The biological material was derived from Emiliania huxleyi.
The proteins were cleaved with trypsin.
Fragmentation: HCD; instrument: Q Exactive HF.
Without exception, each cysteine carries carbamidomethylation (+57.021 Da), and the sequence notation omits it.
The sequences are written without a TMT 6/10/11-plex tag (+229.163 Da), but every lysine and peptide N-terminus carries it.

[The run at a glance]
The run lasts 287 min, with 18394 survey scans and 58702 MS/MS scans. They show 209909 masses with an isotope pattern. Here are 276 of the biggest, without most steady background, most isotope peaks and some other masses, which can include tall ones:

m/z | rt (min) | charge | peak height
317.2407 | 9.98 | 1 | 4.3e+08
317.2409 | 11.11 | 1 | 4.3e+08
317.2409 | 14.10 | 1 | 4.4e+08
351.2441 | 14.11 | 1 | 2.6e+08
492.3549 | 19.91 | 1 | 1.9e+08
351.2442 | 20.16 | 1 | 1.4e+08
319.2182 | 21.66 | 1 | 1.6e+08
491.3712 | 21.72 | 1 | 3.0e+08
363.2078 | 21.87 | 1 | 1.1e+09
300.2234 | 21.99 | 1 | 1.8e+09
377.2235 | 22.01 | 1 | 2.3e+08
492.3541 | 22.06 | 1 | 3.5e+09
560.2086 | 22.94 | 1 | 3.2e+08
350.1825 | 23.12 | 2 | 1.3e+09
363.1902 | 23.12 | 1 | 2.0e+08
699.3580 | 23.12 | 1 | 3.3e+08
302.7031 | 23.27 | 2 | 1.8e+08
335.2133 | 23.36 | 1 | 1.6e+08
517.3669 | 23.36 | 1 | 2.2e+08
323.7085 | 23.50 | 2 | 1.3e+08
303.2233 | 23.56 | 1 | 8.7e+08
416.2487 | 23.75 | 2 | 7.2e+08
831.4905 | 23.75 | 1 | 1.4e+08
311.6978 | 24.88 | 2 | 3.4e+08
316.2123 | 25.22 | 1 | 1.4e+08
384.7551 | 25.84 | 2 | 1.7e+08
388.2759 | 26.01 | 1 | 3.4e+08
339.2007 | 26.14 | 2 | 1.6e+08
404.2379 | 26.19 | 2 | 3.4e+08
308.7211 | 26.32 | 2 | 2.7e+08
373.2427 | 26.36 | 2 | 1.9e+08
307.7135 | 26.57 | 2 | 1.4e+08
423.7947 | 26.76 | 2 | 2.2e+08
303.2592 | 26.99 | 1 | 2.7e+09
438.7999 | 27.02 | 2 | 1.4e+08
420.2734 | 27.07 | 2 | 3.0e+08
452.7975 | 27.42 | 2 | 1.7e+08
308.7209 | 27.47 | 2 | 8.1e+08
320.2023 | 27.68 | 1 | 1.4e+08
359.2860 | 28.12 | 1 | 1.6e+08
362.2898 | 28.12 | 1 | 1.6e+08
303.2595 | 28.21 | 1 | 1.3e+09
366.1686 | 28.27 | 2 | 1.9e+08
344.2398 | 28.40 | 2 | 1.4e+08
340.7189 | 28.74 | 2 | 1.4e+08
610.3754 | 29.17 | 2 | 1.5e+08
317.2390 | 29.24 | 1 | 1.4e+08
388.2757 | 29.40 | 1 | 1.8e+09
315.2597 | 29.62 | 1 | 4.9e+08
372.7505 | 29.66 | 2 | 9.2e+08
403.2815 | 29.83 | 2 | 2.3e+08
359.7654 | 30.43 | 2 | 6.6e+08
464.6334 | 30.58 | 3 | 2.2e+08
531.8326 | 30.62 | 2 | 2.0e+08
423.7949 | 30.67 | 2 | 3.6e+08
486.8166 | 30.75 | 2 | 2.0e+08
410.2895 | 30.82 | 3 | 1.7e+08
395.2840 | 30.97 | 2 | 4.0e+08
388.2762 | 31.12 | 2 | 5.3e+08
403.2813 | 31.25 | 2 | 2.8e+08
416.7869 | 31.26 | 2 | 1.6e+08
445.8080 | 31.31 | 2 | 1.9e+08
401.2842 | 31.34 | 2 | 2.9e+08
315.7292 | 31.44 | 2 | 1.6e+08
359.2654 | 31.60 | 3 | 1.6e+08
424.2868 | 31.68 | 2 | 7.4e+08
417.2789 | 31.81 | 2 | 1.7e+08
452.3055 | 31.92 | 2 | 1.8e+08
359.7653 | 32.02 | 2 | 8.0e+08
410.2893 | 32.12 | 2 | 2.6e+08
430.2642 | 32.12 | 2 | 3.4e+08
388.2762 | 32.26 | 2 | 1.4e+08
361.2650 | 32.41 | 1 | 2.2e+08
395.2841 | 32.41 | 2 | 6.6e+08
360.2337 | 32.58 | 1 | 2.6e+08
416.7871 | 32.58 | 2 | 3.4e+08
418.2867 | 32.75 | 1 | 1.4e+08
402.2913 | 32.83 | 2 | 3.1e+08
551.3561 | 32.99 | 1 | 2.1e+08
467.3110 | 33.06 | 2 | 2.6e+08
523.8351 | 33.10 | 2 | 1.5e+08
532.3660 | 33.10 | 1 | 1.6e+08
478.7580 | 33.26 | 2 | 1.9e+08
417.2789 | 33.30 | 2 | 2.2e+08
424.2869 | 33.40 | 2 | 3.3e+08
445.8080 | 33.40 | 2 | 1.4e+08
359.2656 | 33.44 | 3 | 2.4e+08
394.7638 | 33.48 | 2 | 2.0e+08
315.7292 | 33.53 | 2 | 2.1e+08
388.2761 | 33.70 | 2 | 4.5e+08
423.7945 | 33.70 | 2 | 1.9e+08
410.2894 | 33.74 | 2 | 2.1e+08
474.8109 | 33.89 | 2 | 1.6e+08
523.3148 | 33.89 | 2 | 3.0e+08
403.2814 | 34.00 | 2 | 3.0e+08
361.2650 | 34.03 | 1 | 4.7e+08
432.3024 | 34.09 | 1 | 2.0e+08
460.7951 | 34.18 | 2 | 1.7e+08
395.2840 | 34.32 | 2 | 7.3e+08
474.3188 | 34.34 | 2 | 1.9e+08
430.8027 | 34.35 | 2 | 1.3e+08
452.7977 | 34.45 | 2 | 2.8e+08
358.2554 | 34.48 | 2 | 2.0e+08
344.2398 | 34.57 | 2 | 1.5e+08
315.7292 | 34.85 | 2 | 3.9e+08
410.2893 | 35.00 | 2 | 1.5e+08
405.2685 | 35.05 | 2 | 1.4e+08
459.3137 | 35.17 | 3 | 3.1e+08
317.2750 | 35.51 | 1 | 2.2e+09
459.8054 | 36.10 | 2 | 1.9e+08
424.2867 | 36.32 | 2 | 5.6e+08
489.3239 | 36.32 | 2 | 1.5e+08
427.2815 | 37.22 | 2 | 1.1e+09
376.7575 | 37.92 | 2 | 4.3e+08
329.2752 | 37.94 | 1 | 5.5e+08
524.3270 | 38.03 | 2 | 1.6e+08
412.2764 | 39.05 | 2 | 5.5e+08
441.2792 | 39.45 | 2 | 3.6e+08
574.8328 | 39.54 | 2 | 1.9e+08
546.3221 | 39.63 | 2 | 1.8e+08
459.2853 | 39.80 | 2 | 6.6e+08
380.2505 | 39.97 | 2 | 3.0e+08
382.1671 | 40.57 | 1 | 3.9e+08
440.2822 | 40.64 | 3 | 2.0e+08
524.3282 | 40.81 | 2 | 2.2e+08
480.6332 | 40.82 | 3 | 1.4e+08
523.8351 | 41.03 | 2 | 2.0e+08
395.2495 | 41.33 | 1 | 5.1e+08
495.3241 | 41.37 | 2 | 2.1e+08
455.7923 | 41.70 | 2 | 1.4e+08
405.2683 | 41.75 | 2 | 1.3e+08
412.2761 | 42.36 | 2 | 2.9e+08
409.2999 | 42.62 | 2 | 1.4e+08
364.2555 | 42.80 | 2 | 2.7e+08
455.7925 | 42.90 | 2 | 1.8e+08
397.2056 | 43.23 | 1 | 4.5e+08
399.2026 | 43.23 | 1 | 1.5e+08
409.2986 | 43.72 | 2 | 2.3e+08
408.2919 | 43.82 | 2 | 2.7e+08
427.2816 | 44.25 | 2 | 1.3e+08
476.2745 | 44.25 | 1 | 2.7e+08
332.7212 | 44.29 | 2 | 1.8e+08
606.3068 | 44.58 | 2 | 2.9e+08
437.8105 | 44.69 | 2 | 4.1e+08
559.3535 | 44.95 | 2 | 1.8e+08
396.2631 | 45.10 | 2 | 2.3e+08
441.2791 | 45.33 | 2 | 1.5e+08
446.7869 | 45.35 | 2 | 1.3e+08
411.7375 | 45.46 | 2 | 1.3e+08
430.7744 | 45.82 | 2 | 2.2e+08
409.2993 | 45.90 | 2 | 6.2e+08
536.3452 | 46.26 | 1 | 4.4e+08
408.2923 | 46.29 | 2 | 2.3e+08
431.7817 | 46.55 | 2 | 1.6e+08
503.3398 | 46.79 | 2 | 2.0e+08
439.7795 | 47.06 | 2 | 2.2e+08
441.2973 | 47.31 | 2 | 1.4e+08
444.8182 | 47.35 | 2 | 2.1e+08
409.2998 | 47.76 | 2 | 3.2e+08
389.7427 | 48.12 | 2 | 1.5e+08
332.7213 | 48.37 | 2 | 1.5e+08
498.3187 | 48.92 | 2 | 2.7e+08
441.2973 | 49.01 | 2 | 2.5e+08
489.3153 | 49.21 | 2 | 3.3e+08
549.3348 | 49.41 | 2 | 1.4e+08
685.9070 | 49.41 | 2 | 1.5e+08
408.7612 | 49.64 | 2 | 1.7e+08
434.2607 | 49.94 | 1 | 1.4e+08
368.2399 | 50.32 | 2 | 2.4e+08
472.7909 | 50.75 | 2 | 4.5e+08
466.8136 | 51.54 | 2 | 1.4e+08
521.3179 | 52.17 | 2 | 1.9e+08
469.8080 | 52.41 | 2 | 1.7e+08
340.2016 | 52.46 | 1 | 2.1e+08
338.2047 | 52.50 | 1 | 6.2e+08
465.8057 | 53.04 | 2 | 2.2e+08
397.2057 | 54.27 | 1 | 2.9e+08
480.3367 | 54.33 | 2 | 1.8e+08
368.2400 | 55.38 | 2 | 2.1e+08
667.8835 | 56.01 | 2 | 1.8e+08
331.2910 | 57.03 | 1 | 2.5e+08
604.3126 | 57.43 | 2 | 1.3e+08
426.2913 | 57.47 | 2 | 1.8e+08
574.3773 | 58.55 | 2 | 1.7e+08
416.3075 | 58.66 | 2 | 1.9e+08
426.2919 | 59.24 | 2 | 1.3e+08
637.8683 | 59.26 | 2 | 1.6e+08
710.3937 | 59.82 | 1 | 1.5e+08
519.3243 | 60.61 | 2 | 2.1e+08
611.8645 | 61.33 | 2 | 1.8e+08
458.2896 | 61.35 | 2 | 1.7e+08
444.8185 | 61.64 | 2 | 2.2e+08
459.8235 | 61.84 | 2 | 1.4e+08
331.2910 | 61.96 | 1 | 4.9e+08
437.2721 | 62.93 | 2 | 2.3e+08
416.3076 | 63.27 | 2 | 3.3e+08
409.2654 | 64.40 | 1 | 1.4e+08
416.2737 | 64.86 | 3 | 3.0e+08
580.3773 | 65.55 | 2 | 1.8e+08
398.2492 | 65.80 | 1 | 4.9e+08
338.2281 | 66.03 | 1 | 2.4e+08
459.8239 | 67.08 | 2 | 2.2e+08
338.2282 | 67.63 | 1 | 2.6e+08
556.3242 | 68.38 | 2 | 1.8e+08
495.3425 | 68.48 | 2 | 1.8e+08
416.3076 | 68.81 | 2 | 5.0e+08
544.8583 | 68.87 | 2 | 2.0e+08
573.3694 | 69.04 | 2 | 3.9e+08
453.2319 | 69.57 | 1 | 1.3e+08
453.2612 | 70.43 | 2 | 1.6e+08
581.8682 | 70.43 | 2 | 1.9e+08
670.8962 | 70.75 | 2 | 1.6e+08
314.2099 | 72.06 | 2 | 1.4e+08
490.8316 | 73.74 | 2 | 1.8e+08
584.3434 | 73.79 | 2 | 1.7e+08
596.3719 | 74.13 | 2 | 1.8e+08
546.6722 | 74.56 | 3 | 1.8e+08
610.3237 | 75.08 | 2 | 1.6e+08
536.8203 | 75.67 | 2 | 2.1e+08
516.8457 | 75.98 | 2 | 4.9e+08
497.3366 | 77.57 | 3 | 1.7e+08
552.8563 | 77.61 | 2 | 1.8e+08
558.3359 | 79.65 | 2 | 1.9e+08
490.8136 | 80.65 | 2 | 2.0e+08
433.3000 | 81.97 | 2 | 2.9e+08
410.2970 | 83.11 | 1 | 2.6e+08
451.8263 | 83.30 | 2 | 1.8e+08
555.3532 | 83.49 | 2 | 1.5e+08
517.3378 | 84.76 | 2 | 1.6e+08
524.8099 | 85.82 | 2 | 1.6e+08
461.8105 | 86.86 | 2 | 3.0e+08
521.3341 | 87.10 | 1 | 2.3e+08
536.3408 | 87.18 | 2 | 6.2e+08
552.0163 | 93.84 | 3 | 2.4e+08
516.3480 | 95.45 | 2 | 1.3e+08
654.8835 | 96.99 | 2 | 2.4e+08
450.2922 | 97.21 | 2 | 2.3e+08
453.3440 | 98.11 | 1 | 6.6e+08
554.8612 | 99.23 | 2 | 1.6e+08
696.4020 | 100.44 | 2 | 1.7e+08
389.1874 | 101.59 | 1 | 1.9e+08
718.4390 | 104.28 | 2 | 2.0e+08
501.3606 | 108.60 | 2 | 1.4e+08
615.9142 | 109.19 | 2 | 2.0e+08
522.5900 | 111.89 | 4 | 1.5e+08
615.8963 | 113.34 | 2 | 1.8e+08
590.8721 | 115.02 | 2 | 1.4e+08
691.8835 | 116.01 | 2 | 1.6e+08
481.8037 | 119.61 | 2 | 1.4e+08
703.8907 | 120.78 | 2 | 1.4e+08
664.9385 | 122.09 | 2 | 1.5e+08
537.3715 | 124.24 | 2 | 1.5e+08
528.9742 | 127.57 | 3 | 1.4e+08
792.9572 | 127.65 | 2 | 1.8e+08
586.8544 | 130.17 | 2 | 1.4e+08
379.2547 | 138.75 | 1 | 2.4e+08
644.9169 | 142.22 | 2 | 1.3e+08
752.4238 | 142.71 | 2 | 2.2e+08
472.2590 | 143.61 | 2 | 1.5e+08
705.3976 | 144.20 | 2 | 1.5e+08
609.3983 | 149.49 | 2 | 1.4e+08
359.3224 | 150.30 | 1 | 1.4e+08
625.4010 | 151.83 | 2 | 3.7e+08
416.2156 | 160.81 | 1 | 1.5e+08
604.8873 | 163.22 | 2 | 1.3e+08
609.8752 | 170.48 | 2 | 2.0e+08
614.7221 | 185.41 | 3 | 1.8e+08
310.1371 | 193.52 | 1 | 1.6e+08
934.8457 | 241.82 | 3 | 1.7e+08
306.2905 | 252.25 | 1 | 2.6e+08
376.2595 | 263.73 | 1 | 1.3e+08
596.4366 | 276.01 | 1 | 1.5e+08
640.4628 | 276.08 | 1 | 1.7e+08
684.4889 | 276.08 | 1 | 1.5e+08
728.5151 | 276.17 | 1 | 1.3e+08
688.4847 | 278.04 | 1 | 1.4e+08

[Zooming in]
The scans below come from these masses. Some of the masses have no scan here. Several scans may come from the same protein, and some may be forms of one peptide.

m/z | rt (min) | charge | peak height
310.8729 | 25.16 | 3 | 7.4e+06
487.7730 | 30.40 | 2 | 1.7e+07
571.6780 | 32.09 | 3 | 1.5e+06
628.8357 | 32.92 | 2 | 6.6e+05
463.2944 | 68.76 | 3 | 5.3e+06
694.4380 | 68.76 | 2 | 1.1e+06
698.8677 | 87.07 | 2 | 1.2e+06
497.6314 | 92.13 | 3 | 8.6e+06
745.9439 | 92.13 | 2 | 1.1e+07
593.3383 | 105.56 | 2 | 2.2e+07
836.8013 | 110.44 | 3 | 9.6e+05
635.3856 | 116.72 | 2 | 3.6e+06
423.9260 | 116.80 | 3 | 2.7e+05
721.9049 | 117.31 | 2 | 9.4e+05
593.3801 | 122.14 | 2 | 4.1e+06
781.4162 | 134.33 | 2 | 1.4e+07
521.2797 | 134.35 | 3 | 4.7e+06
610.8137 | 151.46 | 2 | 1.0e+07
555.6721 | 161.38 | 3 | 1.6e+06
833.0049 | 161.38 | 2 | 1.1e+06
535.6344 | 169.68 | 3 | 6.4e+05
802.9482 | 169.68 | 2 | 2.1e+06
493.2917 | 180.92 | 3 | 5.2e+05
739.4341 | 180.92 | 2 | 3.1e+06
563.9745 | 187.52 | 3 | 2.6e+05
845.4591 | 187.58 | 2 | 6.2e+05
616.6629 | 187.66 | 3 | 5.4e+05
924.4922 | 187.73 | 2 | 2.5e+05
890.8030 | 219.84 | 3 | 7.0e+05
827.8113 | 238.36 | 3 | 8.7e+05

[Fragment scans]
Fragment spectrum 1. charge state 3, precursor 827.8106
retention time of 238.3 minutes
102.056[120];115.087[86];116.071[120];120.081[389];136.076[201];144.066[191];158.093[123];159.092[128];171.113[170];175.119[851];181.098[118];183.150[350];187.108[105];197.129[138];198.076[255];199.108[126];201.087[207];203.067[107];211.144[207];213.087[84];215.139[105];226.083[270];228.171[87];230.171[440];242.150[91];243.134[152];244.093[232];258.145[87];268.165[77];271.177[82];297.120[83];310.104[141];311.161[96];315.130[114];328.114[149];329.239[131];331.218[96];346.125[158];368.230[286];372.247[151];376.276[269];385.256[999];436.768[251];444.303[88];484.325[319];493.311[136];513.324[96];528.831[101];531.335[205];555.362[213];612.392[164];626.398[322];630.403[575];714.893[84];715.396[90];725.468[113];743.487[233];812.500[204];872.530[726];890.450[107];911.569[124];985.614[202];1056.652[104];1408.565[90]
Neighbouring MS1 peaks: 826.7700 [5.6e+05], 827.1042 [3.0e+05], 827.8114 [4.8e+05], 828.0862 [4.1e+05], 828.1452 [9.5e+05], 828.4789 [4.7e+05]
Likeliest peptide: TLSVIELAENEAAVSVAAVPLR
Certainty: confident, 99%
Source protein: DNA damage-binding protein 1 (EMIHUDRAFT_421023, R1EZP8)
Fragment ions: 102.06 -> immonium E; 158.09 -> y1-NH3; 171.11 -> int(AV); 175.12 -> y1; 183.15 -> int(PL-CO); 187.11 -> int(SV); 197.13 -> int(VP); 201.09 -> int(AE); 211.14 -> int(PL); 215.14 -> int(IE-CO); 226.08 -> int(EN-H2O); 230.17 -> intact tag; 242.15 -> int(AAV); 243.13 -> int(IE); 244.09 -> int(EN); 258.15 -> int(AVS); 268.17 -> int(AVP); 271.18 -> y2-NH3; 297.12 -> int(AEN-H2O); 315.13 -> int(AEN); 331.22 -> b1; 368.23 -> y3-NH3; 385.26 -> y3; 444.30 -> b2; 484.33 -> y4; 513.32 -> b3-H2O; 531.34 -> b3; 555.36 -> y5; 612.39 -> b4-H2O; 626.40 -> y6; 630.40 -> b4; 725.47 -> y7; 743.49 -> b5; 812.50 -> y8; 872.53 -> b6; 911.57 -> y9; 985.61 -> b7; 1056.65 -> b8

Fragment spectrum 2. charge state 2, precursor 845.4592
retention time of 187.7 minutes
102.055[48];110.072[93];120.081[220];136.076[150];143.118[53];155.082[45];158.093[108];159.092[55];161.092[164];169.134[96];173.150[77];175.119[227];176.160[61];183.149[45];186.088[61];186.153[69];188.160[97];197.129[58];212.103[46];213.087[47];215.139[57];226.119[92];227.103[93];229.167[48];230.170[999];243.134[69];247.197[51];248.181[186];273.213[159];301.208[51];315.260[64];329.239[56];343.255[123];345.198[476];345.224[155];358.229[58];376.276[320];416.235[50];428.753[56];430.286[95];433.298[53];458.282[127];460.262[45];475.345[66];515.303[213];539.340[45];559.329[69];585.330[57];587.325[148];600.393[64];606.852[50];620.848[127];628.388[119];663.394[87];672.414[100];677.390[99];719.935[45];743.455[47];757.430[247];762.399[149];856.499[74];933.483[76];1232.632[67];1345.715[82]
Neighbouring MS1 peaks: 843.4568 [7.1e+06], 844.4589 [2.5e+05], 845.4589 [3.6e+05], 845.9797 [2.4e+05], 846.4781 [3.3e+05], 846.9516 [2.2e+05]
Likeliest peptide: DLGLEVSCLELGR
Certainty: confident, 99%
Source protein: DNA damage-binding protein 1 (EMIHUDRAFT_421023, R1EZP8)
Fragment ions: 102.06 -> immonium E; 158.09 -> y1-NH3; 175.12 -> y1; 230.17 -> intact tag; 345.20 -> b1; 345.22 -> y3; 430.29 -> a2; 458.28 -> b2; 515.30 -> b3; 600.39 -> a4; 628.39 -> b4; 757.43 -> b5; 856.50 -> b6; 933.48 -> y8; 1232.63 -> y11; 1345.72 -> y12

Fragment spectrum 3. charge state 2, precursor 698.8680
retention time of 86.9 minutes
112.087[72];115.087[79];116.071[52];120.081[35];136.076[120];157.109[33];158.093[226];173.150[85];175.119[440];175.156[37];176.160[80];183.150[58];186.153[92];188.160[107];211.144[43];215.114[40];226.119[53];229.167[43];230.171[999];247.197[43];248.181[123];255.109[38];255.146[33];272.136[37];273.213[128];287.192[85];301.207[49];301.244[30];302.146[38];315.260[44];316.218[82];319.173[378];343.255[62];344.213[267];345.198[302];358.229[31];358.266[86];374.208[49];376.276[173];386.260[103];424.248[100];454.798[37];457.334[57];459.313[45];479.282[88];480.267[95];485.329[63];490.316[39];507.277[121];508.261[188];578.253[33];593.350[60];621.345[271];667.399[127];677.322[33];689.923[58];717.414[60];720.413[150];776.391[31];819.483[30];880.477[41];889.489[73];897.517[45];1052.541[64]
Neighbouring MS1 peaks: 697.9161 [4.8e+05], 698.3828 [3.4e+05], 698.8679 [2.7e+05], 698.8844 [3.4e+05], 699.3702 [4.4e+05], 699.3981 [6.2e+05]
Likeliest peptide: DYLVVGSDSGR
Certainty: confident, 99%
Source protein: DNA damage-binding protein 1 (EMIHUDRAFT_421023, R1EZP8)
Fragment ions: 112.09 -> immonium R-NH3; 136.08 -> immonium Y; 157.11 -> y1-H2O; 158.09 -> y1-NH3; 175.12 -> y1; 215.11 -> y2-NH3; 230.17 -> intact tag; 302.15 -> y3-NH3; 319.17 -> y3; 345.20 -> b1; 480.27 -> a2; 508.26 -> b2; 578.25 -> y6; 593.35 -> a3; 621.35 -> b3; 677.32 -> y7; 720.41 -> b4; 776.39 -> y8; 819.48 -> b5; 1052.54 -> y10

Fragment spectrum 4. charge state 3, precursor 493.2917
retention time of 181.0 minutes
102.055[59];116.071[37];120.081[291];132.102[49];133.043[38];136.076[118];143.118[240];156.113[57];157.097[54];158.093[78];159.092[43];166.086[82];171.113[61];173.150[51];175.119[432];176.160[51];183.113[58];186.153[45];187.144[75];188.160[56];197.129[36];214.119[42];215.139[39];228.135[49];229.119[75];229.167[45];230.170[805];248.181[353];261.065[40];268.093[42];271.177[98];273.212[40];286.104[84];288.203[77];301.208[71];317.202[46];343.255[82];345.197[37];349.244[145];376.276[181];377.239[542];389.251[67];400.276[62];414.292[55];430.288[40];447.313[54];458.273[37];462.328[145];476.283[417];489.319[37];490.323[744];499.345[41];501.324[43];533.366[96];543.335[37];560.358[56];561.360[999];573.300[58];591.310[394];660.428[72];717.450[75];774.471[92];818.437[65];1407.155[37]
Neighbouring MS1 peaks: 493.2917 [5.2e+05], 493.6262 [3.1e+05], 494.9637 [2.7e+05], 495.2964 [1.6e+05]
Likeliest peptide: FLAVGGLDSTIR
Certainty: confident, 99%
Source protein: DNA damage-binding protein 1 (EMIHUDRAFT_421023, R1EZP8)
Fragment ions: 120.08 -> immonium F; 143.12 -> int(AV-CO); 157.10 -> int(VG); 158.09 -> y1-NH3; 171.11 -> int(AV); 175.12 -> y1; 187.14 -> int(TI-CO); 197.13 -> int(TI-H2O); 214.12 -> int(VGG); 215.14 -> int(TI); 228.14 -> int(AVG); 229.12 -> int(LD); 230.17 -> intact tag; 271.18 -> y2-NH3; 288.20 -> y2; 349.24 -> a1; 377.24 -> b1; 389.25 -> y3; 458.27 -> y4-H2O; 462.33 -> a2; 476.28 -> y4; 490.32 -> b2; 533.37 -> a3; 561.36 -> b3; 573.30 -> y5-H2O; 591.31 -> y5; 660.43 -> b4; 717.45 -> b5; 774.47 -> b6; 818.44 -> y8

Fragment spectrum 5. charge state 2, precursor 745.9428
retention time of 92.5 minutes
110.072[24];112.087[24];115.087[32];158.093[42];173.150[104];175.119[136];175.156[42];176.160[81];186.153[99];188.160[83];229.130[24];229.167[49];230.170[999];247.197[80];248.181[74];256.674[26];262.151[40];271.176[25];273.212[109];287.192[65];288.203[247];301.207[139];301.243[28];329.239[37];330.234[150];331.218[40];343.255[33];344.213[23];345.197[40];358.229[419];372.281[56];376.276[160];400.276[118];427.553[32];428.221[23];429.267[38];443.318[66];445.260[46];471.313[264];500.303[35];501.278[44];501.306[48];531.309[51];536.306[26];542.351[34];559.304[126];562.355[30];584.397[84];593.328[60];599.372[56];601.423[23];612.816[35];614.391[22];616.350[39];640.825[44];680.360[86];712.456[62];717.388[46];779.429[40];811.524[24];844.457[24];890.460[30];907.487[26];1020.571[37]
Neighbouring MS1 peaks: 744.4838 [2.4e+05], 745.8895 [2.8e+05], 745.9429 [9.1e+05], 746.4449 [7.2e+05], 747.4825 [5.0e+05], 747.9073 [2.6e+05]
Likeliest peptide: QIIQVSGCK
Certainty: confident, 99%
Source protein: Adenosine kinase (EMIHUDRAFT_434127, R1F2Z0)
Fragment ions: 230.17 -> intact tag; 330.23 -> a1; 358.23 -> b1; 376.28 -> y1; 443.32 -> a2; 471.31 -> b2; 536.31 -> y2; 584.40 -> b3; 593.33 -> y3; 680.36 -> y4; 712.46 -> b4; 779.43 -> y5; 811.52 -> b5; 890.46 -> y6-NH3; 907.49 -> y6; 1020.57 -> y7

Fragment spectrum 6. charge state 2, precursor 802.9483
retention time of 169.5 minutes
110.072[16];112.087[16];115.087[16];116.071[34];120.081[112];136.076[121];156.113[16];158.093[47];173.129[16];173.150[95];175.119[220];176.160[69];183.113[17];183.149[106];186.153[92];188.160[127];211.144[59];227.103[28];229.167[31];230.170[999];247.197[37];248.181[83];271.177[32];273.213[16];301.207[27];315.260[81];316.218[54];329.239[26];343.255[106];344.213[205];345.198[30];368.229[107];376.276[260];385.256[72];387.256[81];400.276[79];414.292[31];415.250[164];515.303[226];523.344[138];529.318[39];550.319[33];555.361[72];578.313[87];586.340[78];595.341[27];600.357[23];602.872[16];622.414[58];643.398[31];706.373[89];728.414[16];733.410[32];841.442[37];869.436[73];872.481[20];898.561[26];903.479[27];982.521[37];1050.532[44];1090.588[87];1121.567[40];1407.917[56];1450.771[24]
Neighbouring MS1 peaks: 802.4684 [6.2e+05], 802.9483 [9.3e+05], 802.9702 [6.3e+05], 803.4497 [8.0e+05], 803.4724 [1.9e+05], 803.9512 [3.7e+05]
Likeliest peptide: LGDAFTSEAVPLR
Certainty: confident, 99%
Source protein: DNA damage-binding protein 1 (EMIHUDRAFT_421023, R1EZP8)
Fragment ions: 112.09 -> immonium R-NH3; 120.08 -> immonium F; 158.09 -> y1-NH3; 175.12 -> y1; 230.17 -> intact tag; 271.18 -> y2-NH3; 315.26 -> a1; 343.26 -> b1; 368.23 -> y3-NH3; 385.26 -> y3; 400.28 -> b2; 515.30 -> b3; 555.36 -> y5; 586.34 -> b4; 733.41 -> b5; 872.48 -> y8; 903.48 -> b7-H2O; 1050.53 -> b8; 1090.59 -> y10; 1121.57 -> b9
Likely co-fragmented peptide: NAYQYIVFK, charge 2, m/z 802.47; its peaks: 376.28 -> y1; 415.25 -> b2; 523.34 -> y2; 578.31 -> b3; 622.41 -> y3; 706.37 -> b4; 869.44 -> b5; 898.56 -> y5; 982.52 -> b6

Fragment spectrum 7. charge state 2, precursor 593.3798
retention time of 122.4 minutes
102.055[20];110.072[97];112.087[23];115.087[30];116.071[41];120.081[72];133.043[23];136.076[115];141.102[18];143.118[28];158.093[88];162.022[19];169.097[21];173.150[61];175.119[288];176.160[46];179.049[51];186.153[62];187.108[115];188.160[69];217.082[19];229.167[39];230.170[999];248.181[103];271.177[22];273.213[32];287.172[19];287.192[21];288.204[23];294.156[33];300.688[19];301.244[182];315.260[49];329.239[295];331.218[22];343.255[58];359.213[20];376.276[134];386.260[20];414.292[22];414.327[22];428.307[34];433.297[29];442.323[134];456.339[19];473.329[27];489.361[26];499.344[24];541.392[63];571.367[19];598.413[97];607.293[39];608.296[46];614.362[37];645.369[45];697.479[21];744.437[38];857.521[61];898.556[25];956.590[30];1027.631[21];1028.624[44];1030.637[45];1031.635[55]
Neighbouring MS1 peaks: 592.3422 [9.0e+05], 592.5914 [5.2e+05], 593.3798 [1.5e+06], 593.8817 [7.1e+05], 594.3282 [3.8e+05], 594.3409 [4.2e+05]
Likeliest peptide: VLVGVGSGLR
Certainty: confident, 99%
Source protein: DNA damage-binding protein 1 (EMIHUDRAFT_421023, R1EZP8)
Fragment ions: 112.09 -> immonium R-NH3; 158.09 -> y1-NH3; 175.12 -> y1; 230.17 -> intact tag; 271.18 -> y2-NH3; 288.20 -> y2; 301.24 -> a1; 329.24 -> b1; 414.33 -> a2; 442.32 -> b2; 541.39 -> b3; 598.41 -> b4; 645.37 -> y7; 697.48 -> b5; 744.44 -> y8; 857.52 -> y9; 898.56 -> b8

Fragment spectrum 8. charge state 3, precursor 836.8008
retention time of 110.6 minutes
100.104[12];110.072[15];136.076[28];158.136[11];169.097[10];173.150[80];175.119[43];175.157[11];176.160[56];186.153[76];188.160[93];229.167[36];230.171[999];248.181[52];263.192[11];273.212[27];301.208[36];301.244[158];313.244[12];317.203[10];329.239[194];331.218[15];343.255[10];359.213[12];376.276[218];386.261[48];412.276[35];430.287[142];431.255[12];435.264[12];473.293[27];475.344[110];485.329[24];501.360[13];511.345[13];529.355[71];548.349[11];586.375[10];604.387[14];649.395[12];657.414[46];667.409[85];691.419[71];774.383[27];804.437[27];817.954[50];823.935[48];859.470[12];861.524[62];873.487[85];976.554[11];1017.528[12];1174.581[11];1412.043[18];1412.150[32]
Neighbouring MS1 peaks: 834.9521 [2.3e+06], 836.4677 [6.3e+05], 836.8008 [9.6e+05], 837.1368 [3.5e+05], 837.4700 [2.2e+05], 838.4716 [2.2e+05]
Likeliest peptide: VTVQTDGEDKDAVSEVK isolated at M+1
Certainty: confident, 99%
Source protein: DNA damage-binding protein 1 (EMIHUDRAFT_421023, R1EZP8)
Fragment ions: 230.17 -> intact tag; 301.24 -> a1; 329.24 -> b1; 376.28 -> y1; 412.28 -> b2-H2O; 430.29 -> b2; 473.29 -> int(DK); 475.34 -> y2; 501.36 -> a3; 511.35 -> b3-H2O; 529.36 -> b3; 586.38 -> y3-H2O; 604.39 -> y3; 657.41 -> b4; 667.41 -> y8^2; 691.42 -> y4; 817.95 -> y11^2; 823.94 -> b11^2; 861.52 -> y6; 873.49 -> b6; 976.55 -> y7; 1174.58 -> b9

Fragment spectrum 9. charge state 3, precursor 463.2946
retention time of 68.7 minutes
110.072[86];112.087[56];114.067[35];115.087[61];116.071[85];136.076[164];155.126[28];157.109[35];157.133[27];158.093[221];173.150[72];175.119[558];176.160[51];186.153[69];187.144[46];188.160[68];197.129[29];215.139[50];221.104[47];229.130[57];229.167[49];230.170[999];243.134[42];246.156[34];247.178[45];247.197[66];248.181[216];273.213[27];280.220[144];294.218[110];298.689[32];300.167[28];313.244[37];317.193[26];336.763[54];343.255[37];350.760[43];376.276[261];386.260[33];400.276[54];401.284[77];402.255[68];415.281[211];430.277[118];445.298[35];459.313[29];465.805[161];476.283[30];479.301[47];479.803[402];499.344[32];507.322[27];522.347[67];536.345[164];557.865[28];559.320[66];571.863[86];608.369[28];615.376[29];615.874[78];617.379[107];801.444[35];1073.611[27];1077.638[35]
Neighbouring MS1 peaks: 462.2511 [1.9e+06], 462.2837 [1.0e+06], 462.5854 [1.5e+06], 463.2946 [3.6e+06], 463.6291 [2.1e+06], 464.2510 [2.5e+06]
Likeliest peptide: KLEELAAR
Certainty: confident, 99%
Source protein: DNA damage-binding protein 1 (EMIHUDRAFT_421023, R1EZP8)
Fragment ions: 112.09 -> immonium R-NH3; 157.11 -> y1-H2O; 158.09 -> y1-NH3; 175.12 -> y1; 229.13 -> y2-NH3; 230.17 -> intact tag; 246.16 -> y2; 294.22 -> b1^2; 300.17 -> y3-NH3; 317.19 -> y3; 350.76 -> b2^2; 415.28 -> b3^2; 430.28 -> y4; 479.80 -> b4^2; 536.35 -> b5^2; 559.32 -> y5; 571.86 -> b6^2; 801.44 -> y7

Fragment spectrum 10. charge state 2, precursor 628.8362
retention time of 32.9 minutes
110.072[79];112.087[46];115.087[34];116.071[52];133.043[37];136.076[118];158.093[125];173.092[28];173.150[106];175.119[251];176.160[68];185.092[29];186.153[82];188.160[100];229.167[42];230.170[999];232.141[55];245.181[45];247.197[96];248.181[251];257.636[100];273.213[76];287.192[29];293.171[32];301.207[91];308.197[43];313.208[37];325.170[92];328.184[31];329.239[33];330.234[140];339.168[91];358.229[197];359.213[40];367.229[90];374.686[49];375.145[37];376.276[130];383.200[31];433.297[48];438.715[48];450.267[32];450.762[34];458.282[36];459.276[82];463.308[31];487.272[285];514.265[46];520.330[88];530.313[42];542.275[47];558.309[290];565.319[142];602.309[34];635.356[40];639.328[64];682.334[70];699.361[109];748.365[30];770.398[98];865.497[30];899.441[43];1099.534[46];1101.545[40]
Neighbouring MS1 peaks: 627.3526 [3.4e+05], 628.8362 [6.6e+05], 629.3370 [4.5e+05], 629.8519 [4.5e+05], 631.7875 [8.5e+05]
Likeliest peptide: QEAPPLCGR
Certainty: confident, 99%
Source protein: DNA damage-binding protein 1 (EMIHUDRAFT_421023, R1EZP8)
Fragment ions: 112.09 -> immonium R-NH3; 133.04 -> immonium C(cam); 158.09 -> y1-NH3; 175.12 -> y1; 230.17 -> intact tag; 232.14 -> y2; 308.20 -> int(PPL); 330.23 -> a1; 358.23 -> b1; 375.15 -> y3-NH3; 459.28 -> a2; 487.27 -> b2; 530.31 -> a3; 558.31 -> b3; 602.31 -> y5; 682.33 -> y6-NH3; 699.36 -> y6; 770.40 -> y7; 865.50 -> b6; 899.44 -> y8

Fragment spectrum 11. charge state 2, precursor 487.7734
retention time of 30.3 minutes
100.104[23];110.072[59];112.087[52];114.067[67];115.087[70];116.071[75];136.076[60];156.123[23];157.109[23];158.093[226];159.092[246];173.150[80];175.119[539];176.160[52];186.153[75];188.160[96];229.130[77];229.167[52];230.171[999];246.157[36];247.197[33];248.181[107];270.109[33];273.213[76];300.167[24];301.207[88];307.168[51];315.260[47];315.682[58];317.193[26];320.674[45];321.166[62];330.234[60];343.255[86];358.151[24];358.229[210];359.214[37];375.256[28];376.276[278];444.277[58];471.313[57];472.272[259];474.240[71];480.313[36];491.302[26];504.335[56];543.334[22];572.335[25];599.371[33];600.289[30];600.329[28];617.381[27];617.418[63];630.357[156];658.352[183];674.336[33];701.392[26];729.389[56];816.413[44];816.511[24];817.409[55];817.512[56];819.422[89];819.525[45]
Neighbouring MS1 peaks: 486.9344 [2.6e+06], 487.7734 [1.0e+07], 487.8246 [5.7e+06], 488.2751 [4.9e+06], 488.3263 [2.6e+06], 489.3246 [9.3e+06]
Likeliest peptide: AGNWAAR
Certainty: confident, 99%
Source protein: Adenosine kinase (EMIHUDRAFT_434127, R1F2Z0)
Fragment ions: 112.09 -> immonium R-NH3; 157.11 -> y1-H2O; 158.09 -> y1-NH3; 159.09 -> immonium W; 175.12 -> y1; 229.13 -> y2-NH3; 230.17 -> intact tag; 246.16 -> y2; 273.21 -> a1; 300.17 -> y3-NH3; 301.21 -> b1; 317.19 -> y3; 330.23 -> a2; 358.15 -> int(GNW); 358.23 -> b2; 444.28 -> a3; 472.27 -> b3; 600.29 -> y5-NH3; 630.36 -> a4; 658.35 -> b4; 674.34 -> y6; 701.39 -> a5; 729.39 -> b5

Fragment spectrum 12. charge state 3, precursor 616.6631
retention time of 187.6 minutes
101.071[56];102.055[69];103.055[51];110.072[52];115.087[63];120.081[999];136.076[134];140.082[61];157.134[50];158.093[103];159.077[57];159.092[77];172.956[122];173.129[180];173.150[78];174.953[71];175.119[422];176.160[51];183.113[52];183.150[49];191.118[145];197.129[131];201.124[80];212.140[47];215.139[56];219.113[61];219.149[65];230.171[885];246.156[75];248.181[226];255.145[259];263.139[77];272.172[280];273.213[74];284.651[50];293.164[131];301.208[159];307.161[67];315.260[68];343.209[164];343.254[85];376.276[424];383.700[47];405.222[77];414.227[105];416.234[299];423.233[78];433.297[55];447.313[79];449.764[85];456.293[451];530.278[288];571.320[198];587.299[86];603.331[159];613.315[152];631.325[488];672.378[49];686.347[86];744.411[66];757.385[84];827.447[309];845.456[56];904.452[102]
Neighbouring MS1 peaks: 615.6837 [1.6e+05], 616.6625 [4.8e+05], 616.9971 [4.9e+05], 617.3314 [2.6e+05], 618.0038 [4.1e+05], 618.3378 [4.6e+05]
Likeliest peptide: ADNTLTVFADDIAPR
Certainty: confident, 99%
Source protein: DNA damage-binding protein 1 (EMIHUDRAFT_421023, R1EZP8)
Fragment ions: 120.08 -> immonium F; 158.09 -> y1-NH3; 173.13 -> int(TV-CO); 175.12 -> y1; 183.11 -> int(TV-H2O); 191.12 -> int(FA-CO); 197.13 -> int(TL-H2O); 201.12 -> int(TV); 215.14 -> int(TL); 219.11 -> int(FA); 230.17 -> intact tag; 255.15 -> y2-NH3; 272.17 -> y2; 273.21 -> a1; 301.21 -> b1; 343.21 -> y3; 416.23 -> b2; 456.29 -> y4; 530.28 -> b3; 571.32 -> y5; 603.33 -> a4; 613.32 -> b4-H2O; 631.33 -> b4; 686.35 -> y6; 744.41 -> b5; 757.39 -> y7; 827.45 -> b6-H2O; 845.46 -> b6; 904.45 -> y8

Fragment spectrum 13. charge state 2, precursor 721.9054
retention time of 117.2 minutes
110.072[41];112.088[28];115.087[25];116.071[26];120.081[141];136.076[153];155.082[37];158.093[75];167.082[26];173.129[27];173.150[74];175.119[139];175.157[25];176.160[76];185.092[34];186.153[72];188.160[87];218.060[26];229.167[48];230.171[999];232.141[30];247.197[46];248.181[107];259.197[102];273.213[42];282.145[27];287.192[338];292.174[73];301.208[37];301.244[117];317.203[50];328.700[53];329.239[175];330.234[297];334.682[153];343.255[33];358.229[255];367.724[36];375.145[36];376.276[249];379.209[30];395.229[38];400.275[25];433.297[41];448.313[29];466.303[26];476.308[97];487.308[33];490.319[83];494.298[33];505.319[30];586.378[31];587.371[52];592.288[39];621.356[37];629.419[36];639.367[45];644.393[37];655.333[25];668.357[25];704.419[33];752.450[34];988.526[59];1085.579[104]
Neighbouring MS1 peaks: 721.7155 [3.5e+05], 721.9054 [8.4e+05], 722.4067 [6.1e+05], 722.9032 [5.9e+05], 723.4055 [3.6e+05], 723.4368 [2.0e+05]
Likeliest peptide: GAPPSLVSLCGR
Certainty: confident, 99%
Source protein: DNA damage-binding protein 1 (EMIHUDRAFT_421023, R1EZP8)
Fragment ions: 112.09 -> immonium R-NH3; 158.09 -> y1-NH3; 175.12 -> y1; 230.17 -> intact tag; 232.14 -> y2; 259.20 -> a1; 282.15 -> int(PPS); 287.19 -> b1; 330.23 -> a2; 358.23 -> b2; 375.15 -> y3-NH3; 395.23 -> int(PPSL); 494.30 -> int(PPSLV); 592.29 -> y5; 621.36 -> b5-H2O; 639.37 -> b5; 752.45 -> b6; 988.53 -> y9; 1085.58 -> y10

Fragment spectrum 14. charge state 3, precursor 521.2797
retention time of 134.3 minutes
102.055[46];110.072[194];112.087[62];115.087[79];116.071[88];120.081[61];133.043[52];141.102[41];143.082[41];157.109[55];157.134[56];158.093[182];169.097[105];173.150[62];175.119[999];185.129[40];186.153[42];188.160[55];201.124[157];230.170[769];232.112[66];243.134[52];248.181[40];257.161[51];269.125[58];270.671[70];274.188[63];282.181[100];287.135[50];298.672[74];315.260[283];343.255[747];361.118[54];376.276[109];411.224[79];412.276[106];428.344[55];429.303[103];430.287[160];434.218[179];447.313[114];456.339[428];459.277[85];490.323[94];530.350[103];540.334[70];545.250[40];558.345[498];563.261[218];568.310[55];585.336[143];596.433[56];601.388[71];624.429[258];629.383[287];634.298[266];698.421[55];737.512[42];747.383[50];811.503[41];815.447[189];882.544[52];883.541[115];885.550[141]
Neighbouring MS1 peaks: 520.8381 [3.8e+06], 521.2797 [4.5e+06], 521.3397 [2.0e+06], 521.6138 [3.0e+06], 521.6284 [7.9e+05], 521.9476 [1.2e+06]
Likeliest peptide: LSQAADLAECVR
Certainty: confident, 99%
Source protein: Adenosine kinase (EMIHUDRAFT_434127, R1F2Z0)
Fragment ions: 102.06 -> immonium E; 112.09 -> immonium R-NH3; 115.09 -> int(AA-CO); 133.04 -> immonium C(cam); 143.08 -> int(AA); 157.11 -> y1-H2O; 157.13 -> int(LA-CO); 158.09 -> y1-NH3; 175.12 -> y1; 185.13 -> int(LA); 230.17 -> intact tag; 257.16 -> y2-NH3; 269.13 -> int(SQA-H2O); 274.19 -> y2; 287.14 -> int(SQA); 315.26 -> a1; 343.26 -> b1; 361.12 -> int(AEC); 412.28 -> b2-H2O; 430.29 -> b2; 434.22 -> y3; 530.35 -> a3; 540.33 -> b3-H2O; 545.25 -> y4-H2O; 558.35 -> b3; 563.26 -> y4; 601.39 -> a4; 629.38 -> b4; 634.30 -> y5; 747.38 -> y6; 815.45 -> b6

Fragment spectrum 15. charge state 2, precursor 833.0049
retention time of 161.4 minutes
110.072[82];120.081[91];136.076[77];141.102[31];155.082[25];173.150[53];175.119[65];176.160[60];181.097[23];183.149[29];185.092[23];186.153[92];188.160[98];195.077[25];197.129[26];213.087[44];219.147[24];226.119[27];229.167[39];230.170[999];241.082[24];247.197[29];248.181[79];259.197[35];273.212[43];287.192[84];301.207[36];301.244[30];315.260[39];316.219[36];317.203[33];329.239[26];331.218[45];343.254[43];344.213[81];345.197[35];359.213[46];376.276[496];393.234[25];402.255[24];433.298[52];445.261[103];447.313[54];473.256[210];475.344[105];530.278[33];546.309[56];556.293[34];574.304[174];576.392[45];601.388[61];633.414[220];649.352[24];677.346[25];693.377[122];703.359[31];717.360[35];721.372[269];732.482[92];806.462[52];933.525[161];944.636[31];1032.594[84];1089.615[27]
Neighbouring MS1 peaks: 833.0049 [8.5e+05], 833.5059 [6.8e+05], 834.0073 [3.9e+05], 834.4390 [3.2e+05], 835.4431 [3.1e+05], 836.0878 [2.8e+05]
Likeliest peptide: GGETFIVVGTVK
Certainty: confident, 99%
Source protein: DNA damage-binding protein 1 (EMIHUDRAFT_421023, R1EZP8)
Fragment ions: 120.08 -> immonium F; 230.17 -> intact tag; 259.20 -> a1; 287.19 -> b1; 316.22 -> a2; 344.21 -> b2; 376.28 -> y1; 445.26 -> a3; 473.26 -> b3; 475.34 -> y2; 546.31 -> a4; 556.29 -> b4-H2O; 574.30 -> b4; 576.39 -> y3; 633.41 -> y4; 693.38 -> a5; 703.36 -> b5-H2O; 721.37 -> b5; 732.48 -> y5; 933.53 -> b7; 944.64 -> y7; 1032.59 -> b8; 1089.62 -> b9

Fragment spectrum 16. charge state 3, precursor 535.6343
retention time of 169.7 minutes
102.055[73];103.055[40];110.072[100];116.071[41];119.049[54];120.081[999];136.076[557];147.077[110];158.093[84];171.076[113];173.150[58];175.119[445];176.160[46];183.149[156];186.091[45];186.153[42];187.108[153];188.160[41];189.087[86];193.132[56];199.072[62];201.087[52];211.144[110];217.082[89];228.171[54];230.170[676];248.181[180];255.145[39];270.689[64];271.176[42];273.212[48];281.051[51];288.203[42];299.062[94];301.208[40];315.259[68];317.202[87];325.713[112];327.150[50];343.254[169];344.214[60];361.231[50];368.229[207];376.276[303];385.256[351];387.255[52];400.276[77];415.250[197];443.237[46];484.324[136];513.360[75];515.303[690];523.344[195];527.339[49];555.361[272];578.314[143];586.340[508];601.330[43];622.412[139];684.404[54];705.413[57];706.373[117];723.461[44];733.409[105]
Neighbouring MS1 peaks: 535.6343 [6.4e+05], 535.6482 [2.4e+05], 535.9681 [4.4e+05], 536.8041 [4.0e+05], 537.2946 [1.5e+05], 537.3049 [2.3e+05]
Same neutral mass as scan 6, in a different charge state and at about the same time. The peaks in common include that scan's b1, b2, b3, b4, b5, y1, y3 and y5.
Likeliest peptide: LGDAFTSEAVPLR
Certainty: confident, 99%
Source protein: DNA damage-binding protein 1 (EMIHUDRAFT_421023, R1EZP8)
Fragment ions: 102.06 -> immonium E; 120.08 -> immonium F; 158.09 -> y1-NH3; 171.08 -> int(TS-H2O); 175.12 -> y1; 183.15 -> int(PL-CO); 189.09 -> int(TS); 193.13 -> y3^2; 199.07 -> int(SE-H2O); 201.09 -> int(EA); 211.14 -> int(PL); 217.08 -> int(SE); 230.17 -> intact tag; 271.18 -> y2-NH3; 288.20 -> y2; 315.26 -> a1; 343.25 -> b1; 368.23 -> y3-NH3; 385.26 -> y3; 400.28 -> b2; 484.32 -> y4; 515.30 -> b3; 555.36 -> y5; 586.34 -> b4; 684.40 -> y6; 705.41 -> a5; 733.41 -> b5

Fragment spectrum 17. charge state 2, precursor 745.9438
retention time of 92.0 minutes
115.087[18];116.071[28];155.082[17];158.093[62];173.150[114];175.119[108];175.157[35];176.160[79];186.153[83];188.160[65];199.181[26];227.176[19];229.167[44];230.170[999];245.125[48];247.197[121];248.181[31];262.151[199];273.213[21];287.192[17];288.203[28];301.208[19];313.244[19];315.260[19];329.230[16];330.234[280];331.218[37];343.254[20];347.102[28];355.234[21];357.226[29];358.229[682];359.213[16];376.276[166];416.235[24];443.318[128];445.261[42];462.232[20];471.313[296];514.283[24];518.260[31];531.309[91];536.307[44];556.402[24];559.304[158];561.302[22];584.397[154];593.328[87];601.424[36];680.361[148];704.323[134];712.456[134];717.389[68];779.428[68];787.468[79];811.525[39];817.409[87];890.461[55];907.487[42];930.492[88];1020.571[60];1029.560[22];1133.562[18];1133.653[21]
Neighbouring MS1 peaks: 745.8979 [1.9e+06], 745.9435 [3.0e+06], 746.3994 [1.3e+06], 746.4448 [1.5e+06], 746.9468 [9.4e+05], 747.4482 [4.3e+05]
The same precursor as scan 5. Recurring here: scan 5's b5, y1, y2, y3, y4, y5, y6 and y7.
Likeliest peptide: QIIQVSGCK
Certainty: confident, 99%
Source protein: Adenosine kinase (EMIHUDRAFT_434127, R1F2Z0)
Fragment ions: 199.18 -> int(II-CO); 227.18 -> int(II); 230.17 -> intact tag; 330.23 -> a1; 355.23 -> int(IIQ); 358.23 -> b1; 376.28 -> y1; 443.32 -> a2; 471.31 -> b2; 536.31 -> y2; 556.40 -> a3; 584.40 -> b3; 593.33 -> y3; 680.36 -> y4; 712.46 -> b4; 779.43 -> y5; 811.53 -> b5; 890.46 -> y6-NH3; 907.49 -> y6; 1020.57 -> y7; 1133.65 -> y8
Likely co-fragmented peptide: QCADLLVAESR, charge 2, m/z 745.90; its peaks: 175.12 -> y1; 262.15 -> y2; 462.23 -> y4; 518.26 -> b2; 561.30 -> y5; 704.32 -> b4; 787.47 -> y7; 817.41 -> b5; 930.49 -> b6; 1029.56 -> b7; 1133.56 -> y10

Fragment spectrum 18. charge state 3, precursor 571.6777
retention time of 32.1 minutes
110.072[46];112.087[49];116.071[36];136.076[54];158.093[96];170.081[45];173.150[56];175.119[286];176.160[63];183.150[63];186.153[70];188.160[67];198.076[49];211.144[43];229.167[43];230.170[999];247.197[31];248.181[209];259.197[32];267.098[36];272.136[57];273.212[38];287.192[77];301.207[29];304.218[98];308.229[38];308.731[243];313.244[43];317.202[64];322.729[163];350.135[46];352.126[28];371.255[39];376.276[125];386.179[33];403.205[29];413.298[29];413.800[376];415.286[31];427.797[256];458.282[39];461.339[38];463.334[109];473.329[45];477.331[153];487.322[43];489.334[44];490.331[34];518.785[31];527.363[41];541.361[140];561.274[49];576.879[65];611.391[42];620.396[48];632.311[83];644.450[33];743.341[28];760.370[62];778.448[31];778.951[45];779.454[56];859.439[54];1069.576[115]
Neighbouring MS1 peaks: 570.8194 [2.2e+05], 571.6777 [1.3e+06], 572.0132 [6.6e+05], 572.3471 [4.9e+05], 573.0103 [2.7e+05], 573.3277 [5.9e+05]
Likeliest peptide: GKPIVQASANNR
Certainty: confident, 99%
Source protein: DNA damage-binding protein 1 (EMIHUDRAFT_421023, R1EZP8)
Fragment ions: 112.09 -> immonium R-NH3; 158.09 -> y1-NH3; 175.12 -> y1; 230.17 -> intact tag; 259.20 -> a1; 272.14 -> y2-NH3; 287.19 -> b1; 322.73 -> b2^2; 371.26 -> b3^2; 386.18 -> y3-NH3; 403.21 -> y3; 427.80 -> b4^2; 477.33 -> b5^2; 541.36 -> b6^2; 561.27 -> y5; 576.88 -> b7^2; 611.39 -> b8-H2O^2; 620.40 -> b8^2; 632.31 -> y6; 644.45 -> b2; 743.34 -> y7-NH3; 760.37 -> y7; 859.44 -> y8; 1069.58 -> y10

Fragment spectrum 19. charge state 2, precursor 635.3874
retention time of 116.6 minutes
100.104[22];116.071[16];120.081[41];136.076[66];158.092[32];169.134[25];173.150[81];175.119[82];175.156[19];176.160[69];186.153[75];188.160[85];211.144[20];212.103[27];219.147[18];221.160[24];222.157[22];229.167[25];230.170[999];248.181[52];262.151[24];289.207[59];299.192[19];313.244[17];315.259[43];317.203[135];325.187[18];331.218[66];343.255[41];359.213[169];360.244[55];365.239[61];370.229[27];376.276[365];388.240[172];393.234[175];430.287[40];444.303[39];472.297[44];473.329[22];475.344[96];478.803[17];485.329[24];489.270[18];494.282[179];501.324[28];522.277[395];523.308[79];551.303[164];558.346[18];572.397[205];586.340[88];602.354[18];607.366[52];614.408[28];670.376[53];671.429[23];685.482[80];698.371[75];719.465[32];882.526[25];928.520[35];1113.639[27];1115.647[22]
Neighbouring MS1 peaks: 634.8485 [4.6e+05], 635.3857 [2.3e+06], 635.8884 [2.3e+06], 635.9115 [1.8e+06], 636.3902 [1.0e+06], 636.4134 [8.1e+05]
Likeliest peptide: SAYFPVK
Certainty: probable, 95%
Source protein: DNA damage-binding protein 1 (EMIHUDRAFT_421023, R1EZP8)
Fragment ions: 120.08 -> immonium F; 136.08 -> immonium Y; 230.17 -> intact tag; 289.21 -> a1; 317.20 -> b1; 360.24 -> a2; 370.23 -> b2-H2O; 376.28 -> y1; 388.24 -> b2; 475.34 -> y2; 523.31 -> a3; 551.30 -> b3; 572.40 -> y3; 670.38 -> a4; 698.37 -> b4; 719.47 -> y4; 882.53 -> y5

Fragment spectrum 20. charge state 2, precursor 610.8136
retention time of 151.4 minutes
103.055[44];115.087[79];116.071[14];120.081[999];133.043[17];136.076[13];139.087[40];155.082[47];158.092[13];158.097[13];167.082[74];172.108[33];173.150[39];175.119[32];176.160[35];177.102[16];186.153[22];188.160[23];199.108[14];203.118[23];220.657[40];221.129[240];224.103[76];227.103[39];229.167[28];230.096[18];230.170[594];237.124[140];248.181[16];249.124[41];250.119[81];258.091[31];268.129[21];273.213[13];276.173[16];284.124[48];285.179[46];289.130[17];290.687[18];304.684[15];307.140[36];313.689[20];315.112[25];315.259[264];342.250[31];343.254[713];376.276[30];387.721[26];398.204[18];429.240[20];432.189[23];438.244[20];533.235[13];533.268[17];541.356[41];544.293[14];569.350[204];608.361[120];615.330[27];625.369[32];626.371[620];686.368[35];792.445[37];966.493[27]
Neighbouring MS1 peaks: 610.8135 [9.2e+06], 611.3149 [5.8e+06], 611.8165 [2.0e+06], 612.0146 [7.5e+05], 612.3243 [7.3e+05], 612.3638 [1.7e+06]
Likeliest peptide: IPEGPCTFA
Certainty: possible, 40%
Source protein: Adenosine kinase (EMIHUDRAFT_434127, R1F2Z0), if the peptide is right
Fragment ions: 120.08 -> immonium F; 133.04 -> immonium C(cam); 155.08 -> int(GP); 199.11 -> int(PE-CO); 221.13 -> int(TF-CO); 227.10 -> int(PE); 230.10 -> int(PC-CO); 230.17 -> intact tag; 237.12 -> y2; 249.12 -> int(TF); 258.09 -> int(PC); 284.12 -> int(PEG); 315.11 -> int(GPC); 315.26 -> a1; 343.25 -> b1; 541.36 -> a3; 569.35 -> b3; 608.36 -> b4-H2O; 626.37 -> b4; 966.49 -> b7-H2O

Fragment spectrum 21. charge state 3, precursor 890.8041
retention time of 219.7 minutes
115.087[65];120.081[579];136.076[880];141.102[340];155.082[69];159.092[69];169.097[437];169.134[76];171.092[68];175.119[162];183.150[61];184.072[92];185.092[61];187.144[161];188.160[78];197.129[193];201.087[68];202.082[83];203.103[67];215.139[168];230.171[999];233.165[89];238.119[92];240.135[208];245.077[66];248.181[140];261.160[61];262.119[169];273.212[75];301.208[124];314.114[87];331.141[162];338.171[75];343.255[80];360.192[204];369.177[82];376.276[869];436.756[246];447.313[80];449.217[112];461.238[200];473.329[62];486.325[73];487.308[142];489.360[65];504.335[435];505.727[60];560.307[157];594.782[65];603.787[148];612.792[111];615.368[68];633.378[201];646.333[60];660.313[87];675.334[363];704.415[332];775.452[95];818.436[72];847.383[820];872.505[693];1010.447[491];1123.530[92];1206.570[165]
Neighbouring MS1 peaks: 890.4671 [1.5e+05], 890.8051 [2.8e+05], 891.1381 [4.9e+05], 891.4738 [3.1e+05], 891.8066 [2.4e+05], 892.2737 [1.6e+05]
Likeliest peptide: ACVDGDYLTLFNSLPAAEQK
Certainty: confident, 99%
Source protein: DNA damage-binding protein 1 (EMIHUDRAFT_421023, R1EZP8)
Fragment ions: 120.08 -> immonium F; 136.08 -> immonium Y; 141.10 -> int(PA-CO); 169.10 -> int(PA); 184.07 -> int(NS-H2O); 187.14 -> int(LT-CO); 197.13 -> int(LT-H2O); 201.09 -> int(AE); 202.08 -> int(NS); 215.14 -> int(LT); 230.17 -> intact tag; 233.17 -> int(LF-CO); 240.14 -> int(PAA); 261.16 -> int(LF); 262.12 -> int(FN); 273.21 -> a1; 301.21 -> b1; 369.18 -> int(PAAE); 376.28 -> y1; 436.76 -> y6^2; 461.24 -> b2; 486.33 -> y2-H2O; 487.31 -> y2-NH3; 504.34 -> y2; 560.31 -> b3; 615.37 -> y3-H2O; 633.38 -> y3; 675.33 -> b4; 704.42 -> y4; 775.45 -> y5; 847.38 -> b6; 872.51 -> y6; 1010.45 -> b7; 1123.53 -> b8; 1206.57 -> b9-H2O

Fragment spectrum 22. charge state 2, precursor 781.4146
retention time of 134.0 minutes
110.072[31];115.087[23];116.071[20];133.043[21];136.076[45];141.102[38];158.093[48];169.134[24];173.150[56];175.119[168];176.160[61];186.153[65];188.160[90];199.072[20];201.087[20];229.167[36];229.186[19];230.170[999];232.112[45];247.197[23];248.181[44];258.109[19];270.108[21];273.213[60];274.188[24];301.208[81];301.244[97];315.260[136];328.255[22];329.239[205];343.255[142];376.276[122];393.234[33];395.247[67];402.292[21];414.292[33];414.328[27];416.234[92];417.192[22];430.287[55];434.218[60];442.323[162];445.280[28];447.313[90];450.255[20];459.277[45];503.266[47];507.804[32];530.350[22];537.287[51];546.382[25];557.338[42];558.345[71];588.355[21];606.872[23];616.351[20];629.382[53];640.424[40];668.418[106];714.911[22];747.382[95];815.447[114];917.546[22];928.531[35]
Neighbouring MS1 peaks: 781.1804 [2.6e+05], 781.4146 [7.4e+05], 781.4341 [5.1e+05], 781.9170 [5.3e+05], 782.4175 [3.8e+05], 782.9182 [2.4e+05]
Same neutral mass as scan 14, in a different charge state and at about the same time. The peaks in common include that scan's b2, b3, b4, b6, y1, y2, y3 and y6.
Likeliest peptide: LSQAADLAECVR
Certainty: confident, 99%
Source protein: Adenosine kinase (EMIHUDRAFT_434127, R1F2Z0)
Fragment ions: 133.04 -> immonium C(cam); 158.09 -> y1-NH3; 175.12 -> y1; 230.17 -> intact tag; 258.11 -> int(AAD); 274.19 -> y2; 315.26 -> a1; 343.26 -> b1; 402.29 -> a2; 417.19 -> y3-NH3; 430.29 -> b2; 434.22 -> y3; 530.35 -> a3; 558.35 -> b3; 629.38 -> b4; 747.38 -> y6; 815.45 -> b6; 928.53 -> b7

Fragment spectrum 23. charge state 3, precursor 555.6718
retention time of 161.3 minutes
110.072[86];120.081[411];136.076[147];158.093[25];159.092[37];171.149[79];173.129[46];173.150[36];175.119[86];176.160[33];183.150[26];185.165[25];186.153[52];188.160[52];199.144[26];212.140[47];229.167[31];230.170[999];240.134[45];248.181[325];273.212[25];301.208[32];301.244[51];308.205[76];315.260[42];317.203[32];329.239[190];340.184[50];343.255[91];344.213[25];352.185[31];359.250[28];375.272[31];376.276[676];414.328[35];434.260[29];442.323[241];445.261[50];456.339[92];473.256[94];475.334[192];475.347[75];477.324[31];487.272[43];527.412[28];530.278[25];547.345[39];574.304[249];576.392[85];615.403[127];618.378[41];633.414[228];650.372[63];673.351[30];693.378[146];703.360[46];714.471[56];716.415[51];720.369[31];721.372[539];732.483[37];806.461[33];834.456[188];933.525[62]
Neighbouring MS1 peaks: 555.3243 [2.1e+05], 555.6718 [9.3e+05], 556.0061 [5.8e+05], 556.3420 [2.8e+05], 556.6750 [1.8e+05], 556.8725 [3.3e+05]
Same neutral mass as scan 15, in a different charge state and at about the same time. The peaks in common include that scan's b4, b5, b7, y1, y2, y3, y4 and y5.
Likeliest peptide: GGETFIVVGTVK
Certainty: confident, 99%
Source protein: DNA damage-binding protein 1 (EMIHUDRAFT_421023, R1EZP8)
Fragment ions: 120.08 -> immonium F; 171.15 -> int(VV-CO); 199.14 -> int(VV); 230.17 -> intact tag; 308.21 -> y4-H2O^2; 344.21 -> b2; 359.25 -> y1-NH3; 376.28 -> y1; 445.26 -> a3; 473.26 -> b3; 475.35 -> y2; 574.30 -> b4; 576.39 -> y3; 615.40 -> y4-H2O; 633.41 -> y4; 693.38 -> a5; 703.36 -> b5-H2O; 714.47 -> y5-H2O; 721.37 -> b5; 732.48 -> y5; 806.46 -> a6; 834.46 -> b6; 933.53 -> b7

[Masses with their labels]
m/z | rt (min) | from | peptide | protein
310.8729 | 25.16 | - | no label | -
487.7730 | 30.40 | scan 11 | AGNWAAR | Adenosine kinase (R1F2Z0)
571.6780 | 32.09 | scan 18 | GKPIVQASANNR | DNA damage-binding protein 1 (R1EZP8)
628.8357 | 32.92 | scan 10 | QEAPPLCGR | DNA damage-binding protein 1 (R1EZP8)
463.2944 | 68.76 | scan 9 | KLEELAAR | DNA damage-binding protein 1 (R1EZP8)
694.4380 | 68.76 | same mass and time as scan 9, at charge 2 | KLEELAAR | DNA damage-binding protein 1 (R1EZP8)
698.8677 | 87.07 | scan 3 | DYLVVGSDSGR | DNA damage-binding protein 1 (R1EZP8)
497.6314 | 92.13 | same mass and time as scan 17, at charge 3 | QIIQVSGCK | Adenosine kinase (R1F2Z0)
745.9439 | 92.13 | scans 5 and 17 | QIIQVSGCK | Adenosine kinase (R1F2Z0)
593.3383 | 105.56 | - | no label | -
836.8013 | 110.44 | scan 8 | VTVQTDGEDKDAVSEVK isolated at M+1 | DNA damage-binding protein 1 (R1EZP8)
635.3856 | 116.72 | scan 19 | SAYFPVK | DNA damage-binding protein 1 (R1EZP8)
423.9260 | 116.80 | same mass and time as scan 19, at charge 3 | SAYFPVK | DNA damage-binding protein 1 (R1EZP8)
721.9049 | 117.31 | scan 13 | GAPPSLVSLCGR | DNA damage-binding protein 1 (R1EZP8)
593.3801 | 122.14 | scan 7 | VLVGVGSGLR | DNA damage-binding protein 1 (R1EZP8)
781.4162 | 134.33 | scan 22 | LSQAADLAECVR | Adenosine kinase (R1F2Z0)
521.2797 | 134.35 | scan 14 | LSQAADLAECVR | Adenosine kinase (R1F2Z0)
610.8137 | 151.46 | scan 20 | IPEGPCTFA (only a guess) | Adenosine kinase (R1F2Z0), if the peptide is right
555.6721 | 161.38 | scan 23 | GGETFIVVGTVK | DNA damage-binding protein 1 (R1EZP8)
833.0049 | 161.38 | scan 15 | GGETFIVVGTVK | DNA damage-binding protein 1 (R1EZP8)
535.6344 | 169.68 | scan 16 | LGDAFTSEAVPLR | DNA damage-binding protein 1 (R1EZP8)
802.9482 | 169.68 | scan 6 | LGDAFTSEAVPLR | DNA damage-binding protein 1 (R1EZP8)
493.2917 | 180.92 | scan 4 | FLAVGGLDSTIR | DNA damage-binding protein 1 (R1EZP8)
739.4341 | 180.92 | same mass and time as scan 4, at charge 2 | FLAVGGLDSTIR | DNA damage-binding protein 1 (R1EZP8)
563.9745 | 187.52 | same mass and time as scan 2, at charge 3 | DLGLEVSCLELGR | DNA damage-binding protein 1 (R1EZP8)
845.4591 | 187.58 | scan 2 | DLGLEVSCLELGR | DNA damage-binding protein 1 (R1EZP8)
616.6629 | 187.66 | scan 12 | ADNTLTVFADDIAPR | DNA damage-binding protein 1 (R1EZP8)
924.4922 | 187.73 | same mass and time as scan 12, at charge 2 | ADNTLTVFADDIAPR | DNA damage-binding protein 1 (R1EZP8)
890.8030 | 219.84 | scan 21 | ACVDGDYLTLFNSLPAAEQK | DNA damage-binding protein 1 (R1EZP8)
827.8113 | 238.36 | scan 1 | TLSVIELAENEAAVSVAAVPLR | DNA damage-binding protein 1 (R1EZP8)

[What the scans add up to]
- Scans 1, 2, 3, 4, 6, 7, 8, 9, 10, 12, 13, 15, 16, 18, 19, 21 and 23: 15 peptides of DNA damage-binding protein 1 (EMIHUDRAFT_421023, R1EZP8). These scans cover residues 84-94, 317-333, 438-449, 561-572, 609-621, 631-642, 790-802, 869-890, 893-904, 952-961, 1011-1025, 1145-1153, 1160-1186 and 1202-1209 of its 1211 residues.
- Scans 5, 11, 14, 17 and 22: 3 peptides of Adenosine kinase (EMIHUDRAFT_434127, R1F2Z0). These scans cover residues 304-331 of its 340 residues. Scan 20 may belong here too.